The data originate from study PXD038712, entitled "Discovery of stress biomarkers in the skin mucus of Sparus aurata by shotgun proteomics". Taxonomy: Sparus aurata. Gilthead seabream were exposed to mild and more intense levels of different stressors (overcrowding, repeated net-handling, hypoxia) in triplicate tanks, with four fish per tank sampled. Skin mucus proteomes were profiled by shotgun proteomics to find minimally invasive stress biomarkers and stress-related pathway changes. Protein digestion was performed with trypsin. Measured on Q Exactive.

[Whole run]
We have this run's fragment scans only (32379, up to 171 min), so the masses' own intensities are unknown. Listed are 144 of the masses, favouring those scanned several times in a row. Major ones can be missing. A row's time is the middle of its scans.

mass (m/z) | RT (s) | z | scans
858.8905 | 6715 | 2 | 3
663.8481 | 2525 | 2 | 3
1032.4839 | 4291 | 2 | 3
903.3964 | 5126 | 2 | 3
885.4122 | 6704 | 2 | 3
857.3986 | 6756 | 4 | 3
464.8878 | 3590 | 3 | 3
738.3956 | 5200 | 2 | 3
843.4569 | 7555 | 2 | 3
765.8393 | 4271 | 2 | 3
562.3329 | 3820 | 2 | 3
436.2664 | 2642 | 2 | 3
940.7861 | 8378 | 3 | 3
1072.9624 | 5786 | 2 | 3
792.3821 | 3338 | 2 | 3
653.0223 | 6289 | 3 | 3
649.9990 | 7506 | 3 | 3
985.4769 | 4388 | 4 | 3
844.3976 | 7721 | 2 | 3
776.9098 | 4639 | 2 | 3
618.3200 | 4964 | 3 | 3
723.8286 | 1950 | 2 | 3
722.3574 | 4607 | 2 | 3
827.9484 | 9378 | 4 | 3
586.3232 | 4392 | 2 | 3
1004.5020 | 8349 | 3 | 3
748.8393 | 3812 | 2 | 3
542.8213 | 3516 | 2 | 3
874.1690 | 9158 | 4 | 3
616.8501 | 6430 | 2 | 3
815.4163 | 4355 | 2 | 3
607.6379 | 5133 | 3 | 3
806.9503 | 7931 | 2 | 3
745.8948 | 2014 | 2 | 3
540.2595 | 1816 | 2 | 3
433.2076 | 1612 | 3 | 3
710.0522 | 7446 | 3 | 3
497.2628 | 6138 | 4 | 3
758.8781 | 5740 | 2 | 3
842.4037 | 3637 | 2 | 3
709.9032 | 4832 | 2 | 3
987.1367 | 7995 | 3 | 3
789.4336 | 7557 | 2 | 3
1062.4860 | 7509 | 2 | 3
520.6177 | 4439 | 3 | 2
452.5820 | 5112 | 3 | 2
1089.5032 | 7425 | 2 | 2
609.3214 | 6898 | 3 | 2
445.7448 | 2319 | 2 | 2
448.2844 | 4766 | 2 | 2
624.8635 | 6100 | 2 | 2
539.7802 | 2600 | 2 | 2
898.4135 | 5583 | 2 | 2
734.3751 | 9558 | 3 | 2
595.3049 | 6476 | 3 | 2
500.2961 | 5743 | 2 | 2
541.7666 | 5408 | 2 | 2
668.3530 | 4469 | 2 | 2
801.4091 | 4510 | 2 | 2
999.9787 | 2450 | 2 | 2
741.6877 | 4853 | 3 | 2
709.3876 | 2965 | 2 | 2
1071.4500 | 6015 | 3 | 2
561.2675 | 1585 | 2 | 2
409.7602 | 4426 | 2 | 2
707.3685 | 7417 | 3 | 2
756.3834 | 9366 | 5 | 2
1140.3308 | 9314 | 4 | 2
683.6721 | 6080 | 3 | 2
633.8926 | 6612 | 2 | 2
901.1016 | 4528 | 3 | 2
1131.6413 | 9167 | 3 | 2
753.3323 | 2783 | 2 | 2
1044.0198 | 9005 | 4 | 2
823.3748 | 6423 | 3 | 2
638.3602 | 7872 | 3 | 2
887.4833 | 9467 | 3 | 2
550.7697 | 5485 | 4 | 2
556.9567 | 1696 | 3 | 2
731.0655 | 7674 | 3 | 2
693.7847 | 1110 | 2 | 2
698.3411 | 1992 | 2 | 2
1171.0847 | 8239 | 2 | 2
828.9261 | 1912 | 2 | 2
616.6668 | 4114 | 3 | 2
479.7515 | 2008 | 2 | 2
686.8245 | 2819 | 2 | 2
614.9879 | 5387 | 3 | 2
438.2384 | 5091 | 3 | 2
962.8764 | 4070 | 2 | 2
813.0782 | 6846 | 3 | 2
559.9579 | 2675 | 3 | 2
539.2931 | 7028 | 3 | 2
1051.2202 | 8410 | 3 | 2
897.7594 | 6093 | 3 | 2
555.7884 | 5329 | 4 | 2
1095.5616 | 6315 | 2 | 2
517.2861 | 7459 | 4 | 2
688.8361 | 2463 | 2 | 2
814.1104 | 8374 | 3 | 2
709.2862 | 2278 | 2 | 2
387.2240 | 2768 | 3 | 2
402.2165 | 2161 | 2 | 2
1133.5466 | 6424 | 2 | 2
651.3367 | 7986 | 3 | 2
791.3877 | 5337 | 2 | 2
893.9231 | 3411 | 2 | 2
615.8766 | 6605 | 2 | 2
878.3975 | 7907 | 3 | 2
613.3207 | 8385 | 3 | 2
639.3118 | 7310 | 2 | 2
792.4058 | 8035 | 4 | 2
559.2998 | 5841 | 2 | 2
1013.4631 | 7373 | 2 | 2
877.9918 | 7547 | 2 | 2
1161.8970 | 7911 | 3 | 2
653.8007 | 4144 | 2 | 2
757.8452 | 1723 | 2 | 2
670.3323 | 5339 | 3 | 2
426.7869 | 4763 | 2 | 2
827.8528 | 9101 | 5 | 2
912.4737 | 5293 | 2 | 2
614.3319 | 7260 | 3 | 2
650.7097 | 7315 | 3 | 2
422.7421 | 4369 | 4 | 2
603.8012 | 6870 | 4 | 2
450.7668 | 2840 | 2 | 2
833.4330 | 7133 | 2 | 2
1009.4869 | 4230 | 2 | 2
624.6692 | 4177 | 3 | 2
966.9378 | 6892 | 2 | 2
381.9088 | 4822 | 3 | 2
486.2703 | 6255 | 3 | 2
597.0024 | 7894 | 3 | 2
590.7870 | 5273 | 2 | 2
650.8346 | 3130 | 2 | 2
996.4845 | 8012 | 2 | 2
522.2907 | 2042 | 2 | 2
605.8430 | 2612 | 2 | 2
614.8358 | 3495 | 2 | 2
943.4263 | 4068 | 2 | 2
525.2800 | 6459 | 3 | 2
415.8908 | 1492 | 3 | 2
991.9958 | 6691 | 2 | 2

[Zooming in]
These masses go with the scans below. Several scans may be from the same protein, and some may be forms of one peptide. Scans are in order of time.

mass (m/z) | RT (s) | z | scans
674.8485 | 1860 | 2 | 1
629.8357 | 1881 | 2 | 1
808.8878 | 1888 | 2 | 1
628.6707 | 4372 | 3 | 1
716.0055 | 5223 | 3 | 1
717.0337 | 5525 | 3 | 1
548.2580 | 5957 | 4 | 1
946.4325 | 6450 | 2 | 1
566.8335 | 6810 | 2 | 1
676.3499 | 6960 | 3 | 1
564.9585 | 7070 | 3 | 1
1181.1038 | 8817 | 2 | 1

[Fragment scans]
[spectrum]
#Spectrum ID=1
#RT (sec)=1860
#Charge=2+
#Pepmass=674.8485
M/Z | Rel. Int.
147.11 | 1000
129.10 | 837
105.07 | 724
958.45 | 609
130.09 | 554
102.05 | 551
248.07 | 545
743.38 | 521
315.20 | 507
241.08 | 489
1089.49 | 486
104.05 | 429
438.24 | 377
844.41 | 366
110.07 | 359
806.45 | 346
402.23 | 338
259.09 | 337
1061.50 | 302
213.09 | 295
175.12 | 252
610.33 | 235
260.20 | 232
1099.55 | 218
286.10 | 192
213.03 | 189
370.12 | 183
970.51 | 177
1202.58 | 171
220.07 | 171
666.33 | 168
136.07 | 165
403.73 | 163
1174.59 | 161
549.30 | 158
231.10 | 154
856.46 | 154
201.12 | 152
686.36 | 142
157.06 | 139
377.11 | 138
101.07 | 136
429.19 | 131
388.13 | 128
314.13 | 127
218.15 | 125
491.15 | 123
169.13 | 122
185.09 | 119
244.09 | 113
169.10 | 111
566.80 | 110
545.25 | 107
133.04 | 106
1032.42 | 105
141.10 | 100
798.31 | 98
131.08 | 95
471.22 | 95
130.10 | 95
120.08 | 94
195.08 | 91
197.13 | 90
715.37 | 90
Peptide call: RLTENTENMIK 99%
Marked peaks: imm. E = 102.05, imm. M = 104.05, y1-H2O = 129.10, y1-NH3 = 130.09, y1 = 147.11, y2 = 260.20, b8-NH3++ = 471.22, b9++ = 545.25, prec-NH3++ = 666.33, b6 = 715.37, b7 = 844.41, b8 = 958.45, a9 = 1061.50, b9 = 1089.49, a10 = 1174.59, b10 = 1202.58
Likely also present: SC(cam)ENLGHFSPAK [z=2] - y2 = 218.15, b2 = 248.07, y3 = 315.20, b3 = 377.11, y4 = 402.23, b4 = 491.15, y5 = 549.30, y6 = 686.36, y7 = 743.38, b7 = 798.31, y8 = 856.46, y9 = 970.51, b9 = 1032.42, y10 = 1099.55

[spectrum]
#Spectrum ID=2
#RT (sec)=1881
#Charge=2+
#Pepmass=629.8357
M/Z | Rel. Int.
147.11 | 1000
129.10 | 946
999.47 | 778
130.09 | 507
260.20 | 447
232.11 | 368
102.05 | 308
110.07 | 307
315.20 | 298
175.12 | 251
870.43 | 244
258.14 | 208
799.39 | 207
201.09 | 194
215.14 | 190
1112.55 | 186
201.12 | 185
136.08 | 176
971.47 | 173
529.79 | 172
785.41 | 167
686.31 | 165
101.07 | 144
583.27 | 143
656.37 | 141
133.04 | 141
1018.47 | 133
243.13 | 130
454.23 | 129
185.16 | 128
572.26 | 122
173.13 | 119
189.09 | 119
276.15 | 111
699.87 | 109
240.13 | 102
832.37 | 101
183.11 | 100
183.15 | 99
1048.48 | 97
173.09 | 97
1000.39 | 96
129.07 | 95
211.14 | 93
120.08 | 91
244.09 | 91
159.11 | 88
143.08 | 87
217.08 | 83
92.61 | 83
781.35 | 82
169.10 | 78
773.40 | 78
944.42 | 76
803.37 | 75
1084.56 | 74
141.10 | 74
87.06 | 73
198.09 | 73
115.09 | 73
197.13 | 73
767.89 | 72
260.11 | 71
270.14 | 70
Peptide call: AEERAEIAELK 99%
Marked peaks: imm. E = 102.05, y1-H2O = 129.10, y1-NH3 = 130.09, y1 = 147.11, a2 = 173.09, b2 = 201.09, y2 = 260.20, y9++ = 529.79, b6 = 686.31, b7 = 799.39, b8 = 870.43, a9 = 971.47, b9 = 999.47, a10 = 1084.56, b10 = 1112.55

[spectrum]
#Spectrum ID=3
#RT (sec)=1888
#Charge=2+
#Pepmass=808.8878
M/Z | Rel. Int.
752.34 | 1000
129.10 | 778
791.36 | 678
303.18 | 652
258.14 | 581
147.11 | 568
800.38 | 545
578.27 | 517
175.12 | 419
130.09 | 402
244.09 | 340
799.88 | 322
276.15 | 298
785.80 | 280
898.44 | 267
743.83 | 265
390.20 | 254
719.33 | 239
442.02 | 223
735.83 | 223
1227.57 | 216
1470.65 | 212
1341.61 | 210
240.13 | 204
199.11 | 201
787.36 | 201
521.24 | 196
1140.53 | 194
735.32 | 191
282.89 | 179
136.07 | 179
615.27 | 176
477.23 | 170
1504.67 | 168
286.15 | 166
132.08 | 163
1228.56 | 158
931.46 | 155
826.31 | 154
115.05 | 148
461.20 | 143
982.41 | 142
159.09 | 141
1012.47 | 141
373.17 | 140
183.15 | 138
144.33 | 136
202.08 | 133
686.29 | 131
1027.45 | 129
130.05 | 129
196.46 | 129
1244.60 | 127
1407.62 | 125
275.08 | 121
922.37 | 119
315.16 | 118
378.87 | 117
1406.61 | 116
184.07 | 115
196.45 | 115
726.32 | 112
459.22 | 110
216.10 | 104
Peptide call: IPTWREDNQSNEK 99%
Marked peaks: y1-H2O = 129.10, y1-NH3 = 130.09, y1 = 147.11, imm. W = 159.09, a2 = 183.15, internal-SN-H2O = 184.07, internal-PT = 199.11, internal-SN = 202.08, internal-QS = 216.10, internal-NE = 244.09, y2-H2O = 258.14, y2 = 276.15, internal-RE = 286.15, y3-NH3 = 373.17, y3 = 390.20, y4-H2O = 459.22, y4 = 477.23, y6 = 719.33, b12++ = 735.83, y12-NH3++ = 743.83, y12++ = 752.34, prec-H2O++ = 799.88, prec-H2O++ isotope = 800.38, b7 = 898.44, b8 = 1012.47, b9 = 1140.53, b10 = 1227.57, b11 = 1341.61, y11 = 1406.61, y11 isotope = 1407.62, b12 = 1470.65

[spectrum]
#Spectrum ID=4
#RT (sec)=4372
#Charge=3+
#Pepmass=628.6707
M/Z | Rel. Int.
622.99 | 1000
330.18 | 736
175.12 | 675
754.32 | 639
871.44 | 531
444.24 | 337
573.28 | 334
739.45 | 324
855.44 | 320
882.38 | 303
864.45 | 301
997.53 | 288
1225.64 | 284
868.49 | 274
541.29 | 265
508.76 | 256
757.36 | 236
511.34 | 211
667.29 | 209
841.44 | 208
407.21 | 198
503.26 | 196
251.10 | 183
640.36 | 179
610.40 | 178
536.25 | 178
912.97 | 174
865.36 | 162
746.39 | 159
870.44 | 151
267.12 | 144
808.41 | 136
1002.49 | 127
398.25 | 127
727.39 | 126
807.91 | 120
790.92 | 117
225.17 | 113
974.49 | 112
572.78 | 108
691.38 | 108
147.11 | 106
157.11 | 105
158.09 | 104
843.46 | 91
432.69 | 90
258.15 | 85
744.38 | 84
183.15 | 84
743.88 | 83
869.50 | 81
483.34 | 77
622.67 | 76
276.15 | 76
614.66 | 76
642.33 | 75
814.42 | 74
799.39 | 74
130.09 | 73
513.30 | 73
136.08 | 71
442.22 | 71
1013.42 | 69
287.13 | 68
Peptide call: RIQLVEEELDRAQER 99%
Marked peaks: y1-H2O = 157.11, y1-NH3 = 158.09, y1 = 175.12, y2-NH3 = 287.13, y5++ = 330.18, b3 = 398.25, y7++ = 444.24, a4 = 483.34, y4 = 503.26, y8++ = 508.76, b4 = 511.34, y9++ = 573.28, b5 = 610.40, prec-H2O+++ = 622.67, prec-NH3+++ = 622.99, y5-NH3 = 642.33, b11++ = 691.38, b6 = 739.45, y12++ = 743.88, y12++ isotope = 744.38, y6-NH3 = 757.36, b13++ = 790.92, y13-NH3++ = 799.39, y13++ = 807.91, y13++ isotope = 808.41, b14++ = 855.44, y14++ = 864.45, b7 = 868.49, y7-NH3 = 870.44, b8 = 997.53, b10 = 1225.64

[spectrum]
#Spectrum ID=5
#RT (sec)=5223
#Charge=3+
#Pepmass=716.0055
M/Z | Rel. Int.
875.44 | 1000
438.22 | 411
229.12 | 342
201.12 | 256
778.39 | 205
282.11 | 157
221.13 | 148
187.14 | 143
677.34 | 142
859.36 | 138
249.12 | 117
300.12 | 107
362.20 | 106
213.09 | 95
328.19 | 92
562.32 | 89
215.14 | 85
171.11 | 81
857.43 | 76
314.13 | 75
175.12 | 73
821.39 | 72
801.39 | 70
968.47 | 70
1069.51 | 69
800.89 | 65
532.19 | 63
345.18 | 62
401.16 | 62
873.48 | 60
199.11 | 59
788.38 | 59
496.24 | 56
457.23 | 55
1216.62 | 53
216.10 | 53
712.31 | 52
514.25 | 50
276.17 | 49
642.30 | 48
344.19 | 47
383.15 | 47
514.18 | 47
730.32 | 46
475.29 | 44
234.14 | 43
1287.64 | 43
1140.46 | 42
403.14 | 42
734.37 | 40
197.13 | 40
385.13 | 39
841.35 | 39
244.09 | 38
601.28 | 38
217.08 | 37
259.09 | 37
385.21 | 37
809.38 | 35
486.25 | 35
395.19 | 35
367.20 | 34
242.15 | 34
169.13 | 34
Peptide call: DLVEGSEEPDSIPTDSIQSK 99%
Marked peaks: internal-PT-CO = 171.11, internal-PT = 199.11, a2 = 201.12, internal-PD = 213.09, internal-QS = 216.10, internal-SE = 217.08, b2 = 229.12, y2 = 234.14, internal-IQ = 242.15, internal-EE = 259.09, internal-PDS-H2O = 282.11, internal-PDS = 300.12, internal-PTD = 314.13, b3 = 328.19, y3-H2O = 344.19, y3-NH3 = 345.18, y3 = 362.20, internal-PTDS = 401.16, internal-EGSE = 403.14, y8++ = 438.22, b4 = 457.23, y4 = 475.29, y9-NH3++ = 486.25, b5-H2O = 496.24, b5 = 514.25, y5 = 562.32, b6 = 601.28, internal-PTDSIQ = 642.30, y6 = 677.34, b7-H2O = 712.31, b7 = 730.32, y7 = 778.39, b8-H2O = 841.35, y8-H2O = 857.43, b8 = 859.36, y8 = 875.44, b11-H2O = 1140.46, y12 = 1287.64

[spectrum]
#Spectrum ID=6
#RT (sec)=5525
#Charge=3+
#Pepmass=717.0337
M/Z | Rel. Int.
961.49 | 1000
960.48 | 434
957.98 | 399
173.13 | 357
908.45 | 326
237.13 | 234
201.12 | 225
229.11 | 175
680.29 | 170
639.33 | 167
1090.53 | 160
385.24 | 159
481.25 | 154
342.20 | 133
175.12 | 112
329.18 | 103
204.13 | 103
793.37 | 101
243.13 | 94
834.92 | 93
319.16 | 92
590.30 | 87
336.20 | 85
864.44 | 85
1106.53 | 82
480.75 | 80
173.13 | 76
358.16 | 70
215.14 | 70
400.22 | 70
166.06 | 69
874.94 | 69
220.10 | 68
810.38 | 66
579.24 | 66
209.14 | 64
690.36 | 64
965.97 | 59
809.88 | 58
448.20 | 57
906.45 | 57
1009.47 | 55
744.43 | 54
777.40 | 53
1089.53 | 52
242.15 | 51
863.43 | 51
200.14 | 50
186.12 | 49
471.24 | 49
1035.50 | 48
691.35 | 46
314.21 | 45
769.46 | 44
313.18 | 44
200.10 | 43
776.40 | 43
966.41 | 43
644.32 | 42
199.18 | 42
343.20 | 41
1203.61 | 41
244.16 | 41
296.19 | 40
Peptide call: no peptide assigned

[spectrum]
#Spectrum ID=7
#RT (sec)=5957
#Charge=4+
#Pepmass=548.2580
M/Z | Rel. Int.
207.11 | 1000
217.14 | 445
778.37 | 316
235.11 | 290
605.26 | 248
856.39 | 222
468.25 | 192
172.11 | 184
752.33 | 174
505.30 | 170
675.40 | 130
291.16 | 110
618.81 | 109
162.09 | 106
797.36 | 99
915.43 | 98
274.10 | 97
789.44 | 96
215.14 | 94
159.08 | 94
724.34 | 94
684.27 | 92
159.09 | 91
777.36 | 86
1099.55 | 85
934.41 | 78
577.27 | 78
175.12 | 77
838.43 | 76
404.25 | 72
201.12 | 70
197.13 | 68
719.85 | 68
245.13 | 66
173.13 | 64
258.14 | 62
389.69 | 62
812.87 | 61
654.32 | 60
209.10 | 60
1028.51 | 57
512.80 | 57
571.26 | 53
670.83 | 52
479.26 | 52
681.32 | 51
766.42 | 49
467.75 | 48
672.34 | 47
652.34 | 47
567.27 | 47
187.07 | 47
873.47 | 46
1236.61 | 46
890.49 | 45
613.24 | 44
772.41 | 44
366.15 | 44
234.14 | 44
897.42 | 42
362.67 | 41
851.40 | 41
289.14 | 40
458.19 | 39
Peptide call: SFMISADMAHAIHPNYQEK 99%
Marked peaks: internal-SA = 159.08, internal-IS-CO = 173.13, internal-AD = 187.07, internal-IS = 201.12, a2 = 207.11, internal-AH = 209.10, internal-MI-CO = 217.14, b2 = 235.11, internal-MI = 245.13, y2-H2O = 258.14, internal-SAD = 274.10, b3 = 366.15, y6++ = 389.69, y4 = 567.27, y15+++ = 571.26, y10++ = 618.81, y11++ = 654.32, y5 = 681.32, y12++ = 719.85, y13++ = 777.36, y6 = 778.37, y14++ = 812.87, y15++ = 856.39, y7-H2O = 897.42, y7 = 915.43, y8 = 1028.51, y9 = 1099.55, y10 = 1236.61
Likely also present: DREGFFTNGLTLGSK [z=3] - y2 = 234.14, y3 = 291.16, y4 = 404.25, b4 = 458.19, y5 = 505.30, b5 = 605.26, y7 = 675.40, b6 = 752.33, y8 = 789.44, y9 = 890.49

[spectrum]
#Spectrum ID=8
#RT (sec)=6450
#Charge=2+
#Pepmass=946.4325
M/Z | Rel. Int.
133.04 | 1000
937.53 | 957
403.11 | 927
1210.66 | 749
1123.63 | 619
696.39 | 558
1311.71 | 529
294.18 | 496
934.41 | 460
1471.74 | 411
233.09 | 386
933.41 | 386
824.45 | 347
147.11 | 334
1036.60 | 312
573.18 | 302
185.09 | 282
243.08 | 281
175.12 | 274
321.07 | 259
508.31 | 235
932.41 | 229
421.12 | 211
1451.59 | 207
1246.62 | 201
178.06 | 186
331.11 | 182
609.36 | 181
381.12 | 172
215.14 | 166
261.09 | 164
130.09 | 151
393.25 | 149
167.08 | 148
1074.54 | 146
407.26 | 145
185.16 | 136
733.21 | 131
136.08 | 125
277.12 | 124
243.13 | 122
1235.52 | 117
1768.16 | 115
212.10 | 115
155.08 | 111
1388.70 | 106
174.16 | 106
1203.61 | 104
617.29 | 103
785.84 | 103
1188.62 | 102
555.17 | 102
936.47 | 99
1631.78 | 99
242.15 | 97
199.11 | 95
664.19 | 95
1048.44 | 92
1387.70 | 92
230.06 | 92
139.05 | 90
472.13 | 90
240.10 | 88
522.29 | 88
Peptide call: EMC(cam)C(cam)TSSVLQSTTLFK 99%
Marked peaks: y1-NH3 = 130.09, imm. C(cam) = 133.04, y1 = 147.11, internal-TL = 215.14, a2 = 233.09, internal-LQ = 242.15, b2-H2O = 243.08, b2 = 261.09, y2 = 294.18, internal-C(cam)C(cam) = 321.07, b3-H2O = 403.11, y3 = 407.26, b3 = 421.12, y4 = 508.31, y5 = 609.36, b5-H2O = 664.19, y6 = 696.39, y7 = 824.45, y8 = 937.53, y9 = 1036.60, y10 = 1123.63, y11 = 1210.66, y12 = 1311.71, y13 = 1471.74, y14 = 1631.78

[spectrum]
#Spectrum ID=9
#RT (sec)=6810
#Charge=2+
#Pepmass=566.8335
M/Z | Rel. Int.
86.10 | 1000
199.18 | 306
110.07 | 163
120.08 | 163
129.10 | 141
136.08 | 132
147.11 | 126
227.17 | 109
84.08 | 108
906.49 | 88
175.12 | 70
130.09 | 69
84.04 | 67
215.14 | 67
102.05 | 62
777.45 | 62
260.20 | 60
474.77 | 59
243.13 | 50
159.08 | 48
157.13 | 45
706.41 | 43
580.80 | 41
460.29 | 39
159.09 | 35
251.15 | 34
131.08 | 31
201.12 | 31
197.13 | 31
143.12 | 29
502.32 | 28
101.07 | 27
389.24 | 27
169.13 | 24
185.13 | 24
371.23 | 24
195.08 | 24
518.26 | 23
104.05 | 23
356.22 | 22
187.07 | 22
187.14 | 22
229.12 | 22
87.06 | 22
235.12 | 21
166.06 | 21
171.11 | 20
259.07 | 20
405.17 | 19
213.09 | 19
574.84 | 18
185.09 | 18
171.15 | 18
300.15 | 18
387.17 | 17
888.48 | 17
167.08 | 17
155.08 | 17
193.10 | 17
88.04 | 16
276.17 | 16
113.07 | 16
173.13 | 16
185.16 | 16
Peptide call: LLEAGFIELK 99%
Marked peaks: imm. E-H2O = 84.04, imm. K-NH3 = 84.08, imm. L/I = 86.10, imm. E = 102.05, imm. F = 120.08, y1-H2O = 129.10, y1-NH3 = 130.09, y1 = 147.11, a2 = 199.18, internal-LE-CO = 215.14, b2 = 227.17, internal-LE = 243.13, y2 = 260.20, b3 = 356.22, y3-H2O = 371.23, y3 = 389.24, internal-EAGF = 405.17, y4 = 502.32, y6 = 706.41, y7 = 777.45, y8-H2O = 888.48, y8 = 906.49

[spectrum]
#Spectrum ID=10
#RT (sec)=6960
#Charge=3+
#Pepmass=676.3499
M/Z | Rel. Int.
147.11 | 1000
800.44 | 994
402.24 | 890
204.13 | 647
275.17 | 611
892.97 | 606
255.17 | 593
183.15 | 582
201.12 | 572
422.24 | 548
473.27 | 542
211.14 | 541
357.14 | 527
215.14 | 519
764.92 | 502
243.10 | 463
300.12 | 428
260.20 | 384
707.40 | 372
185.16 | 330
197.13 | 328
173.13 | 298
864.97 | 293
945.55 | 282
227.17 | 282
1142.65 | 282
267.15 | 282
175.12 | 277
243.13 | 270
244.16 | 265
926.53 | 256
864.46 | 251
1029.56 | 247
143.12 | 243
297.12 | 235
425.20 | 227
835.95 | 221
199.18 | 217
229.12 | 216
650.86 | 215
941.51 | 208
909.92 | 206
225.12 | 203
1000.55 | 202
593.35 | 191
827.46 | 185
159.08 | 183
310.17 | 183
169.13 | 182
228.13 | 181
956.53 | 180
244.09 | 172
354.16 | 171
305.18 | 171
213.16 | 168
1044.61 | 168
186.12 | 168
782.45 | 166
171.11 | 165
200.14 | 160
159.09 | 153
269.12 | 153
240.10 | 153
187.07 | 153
Peptide call: (ac)-AEGGAADLDTQRGEVAALLK 99%
Marked peaks: y1 = 147.11, b2 = 243.10, internal-EGG = 244.09, y2 = 260.20, b3 = 300.12, b4 = 357.14, y11++ = 593.35, y12++ = 650.86, y13++ = 707.40, y14++ = 764.92, y15++ = 800.44, y16++ = 835.95, y17++ = 864.46, y17++ isotope = 864.97, y18++ = 892.97

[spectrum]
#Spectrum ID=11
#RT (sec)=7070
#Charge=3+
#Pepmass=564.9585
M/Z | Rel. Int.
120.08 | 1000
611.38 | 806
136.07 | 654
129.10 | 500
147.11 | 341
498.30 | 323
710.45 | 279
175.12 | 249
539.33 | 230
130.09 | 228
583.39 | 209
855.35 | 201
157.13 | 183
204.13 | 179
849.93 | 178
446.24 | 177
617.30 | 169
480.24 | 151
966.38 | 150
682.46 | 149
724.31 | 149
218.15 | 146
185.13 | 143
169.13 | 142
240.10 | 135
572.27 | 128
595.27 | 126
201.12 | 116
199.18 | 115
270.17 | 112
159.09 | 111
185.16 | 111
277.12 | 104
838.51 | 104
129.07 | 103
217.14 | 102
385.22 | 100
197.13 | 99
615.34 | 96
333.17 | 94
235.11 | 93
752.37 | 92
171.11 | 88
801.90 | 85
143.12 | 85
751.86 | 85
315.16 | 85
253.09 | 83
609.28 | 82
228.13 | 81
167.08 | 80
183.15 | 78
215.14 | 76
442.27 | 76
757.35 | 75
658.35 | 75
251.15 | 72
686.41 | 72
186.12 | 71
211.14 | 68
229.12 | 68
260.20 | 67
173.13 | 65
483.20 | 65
Peptide call: RVELLVQMEDFEGK 99%
Marked peaks: b2-NH3++ = 120.08, y1-H2O = 129.10, y1-NH3 = 130.09, y1 = 147.11, y2-H2O = 186.12, internal-VE-CO = 201.12, y2 = 204.13, internal-VQ = 228.13, internal-VE = 229.12, internal-FE = 277.12, y3-H2O = 315.16, y3 = 333.17, b3 = 385.22, y4 = 480.24, y8-H2O++ = 483.20, b4 = 498.30, a5 = 583.39, y5 = 595.27, b5 = 611.38, a6 = 682.46, b6 = 710.45, y6 = 724.31, b7 = 838.51, y7 = 855.35, y8-NH3 = 966.38

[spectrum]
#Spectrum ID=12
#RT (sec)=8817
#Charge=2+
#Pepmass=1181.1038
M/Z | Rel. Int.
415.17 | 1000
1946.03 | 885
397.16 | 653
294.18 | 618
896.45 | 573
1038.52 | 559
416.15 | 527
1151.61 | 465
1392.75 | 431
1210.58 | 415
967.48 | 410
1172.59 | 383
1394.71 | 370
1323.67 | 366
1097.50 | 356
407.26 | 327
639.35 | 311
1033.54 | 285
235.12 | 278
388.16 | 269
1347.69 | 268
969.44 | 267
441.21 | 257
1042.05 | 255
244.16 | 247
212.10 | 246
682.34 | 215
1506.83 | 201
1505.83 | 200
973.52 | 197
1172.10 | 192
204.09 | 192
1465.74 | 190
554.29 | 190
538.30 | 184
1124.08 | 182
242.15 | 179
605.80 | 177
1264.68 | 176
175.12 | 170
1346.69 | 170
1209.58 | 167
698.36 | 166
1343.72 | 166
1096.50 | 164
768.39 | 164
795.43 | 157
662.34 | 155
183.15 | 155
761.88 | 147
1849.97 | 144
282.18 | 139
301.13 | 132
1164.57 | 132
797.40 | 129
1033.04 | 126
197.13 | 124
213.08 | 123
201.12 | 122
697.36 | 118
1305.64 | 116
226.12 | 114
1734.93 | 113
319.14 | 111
Peptide call: N(deam)YHPNTQIQILAAGAETMLFK 85%; else NYHPN(deam)TQIQILAAGAETMLFK 5%
Too few site-determining ions to place the modification firmly.
Marked peaks, taking the likeliest candidate: internal-PN = 212.10, internal-HP = 235.12, internal-QI = 242.15, y2 = 294.18, internal-YH = 301.13, a3 = 388.16, y3 = 407.26, b3 = 416.15, internal-PNTQ = 441.21, y4 = 538.30, internal-PNTQI = 554.29, b10++ = 605.80, y5 = 639.35, b11++ = 662.34, internal-PNTQIQ = 682.34, b14++ = 761.88, y6 = 768.39, b15++ = 797.40, y8 = 896.45, y9 = 967.48, b8 = 969.44, y18++ = 973.52, y19-H2O++ = 1033.04, y19-NH3++ = 1033.54, y10 = 1038.52, y19++ = 1042.05, b9 = 1097.50, y11 = 1151.61, prec-H2O++ = 1172.10, prec-NH3++ = 1172.59, b10 = 1210.58, y12 = 1264.68, b11-H2O = 1305.64, b11 = 1323.67, y13 = 1392.75, b12 = 1394.71, b13 = 1465.74, y14 = 1505.83, y14 isotope = 1506.83, y16 = 1734.93, y18 = 1946.03

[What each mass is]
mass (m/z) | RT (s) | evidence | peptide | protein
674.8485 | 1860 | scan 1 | RLTENTENMIK | Tripartite motif containing 25 (A0A671TF13)
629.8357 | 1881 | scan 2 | AEERAEIAELK | tpm4b
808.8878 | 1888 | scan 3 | IPTWREDNQSNEK | macrod2
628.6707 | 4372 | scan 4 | RIQLVEEELDRAQER | tpm4b
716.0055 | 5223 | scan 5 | DLVEGSEEPDSIPTDSIQSK | macrod2
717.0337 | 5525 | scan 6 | unknown | -
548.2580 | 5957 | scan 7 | SFMISADMAHAIHPNYQEK | DNPEP
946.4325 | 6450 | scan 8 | EMC(cam)C(cam)TSSVLQSTTLFK | DNPEP
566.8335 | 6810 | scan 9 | LLEAGFIELK | DNPEP
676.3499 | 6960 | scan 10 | (ac)-AEGGAADLDTQRGEVAALLK | USP15
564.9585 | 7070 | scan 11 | RVELLVQMEDFEGK | a variant or close relative of Microfibril-associated glycoprotein 4-like (A0A671UI57)
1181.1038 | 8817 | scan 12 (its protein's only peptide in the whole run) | N(deam)YHPNTQIQILAAGAETMLFK (site uncertain) | scinla (rests on one peptide)

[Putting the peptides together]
- Scans 2 and 4: 2 peptides of Tropomyosin 4b (tpm4b, A0A671YYI6). These scans cover residues 91-105 and 179-189 of its 284 residues.
- Scans 3 and 5: 2 peptides of Mono-ADP ribosylhydrolase 2 (macrod2, A0A671YPJ0). These scans cover residues 38-50 and 401-420 of its 427 residues.
- Scans 7, 8 and 9: 3 peptides of Aspartyl aminopeptidase (DNPEP, A0A671YVA6). These scans cover residues 41-50, 344-362 and 448-463 of its 479 residues.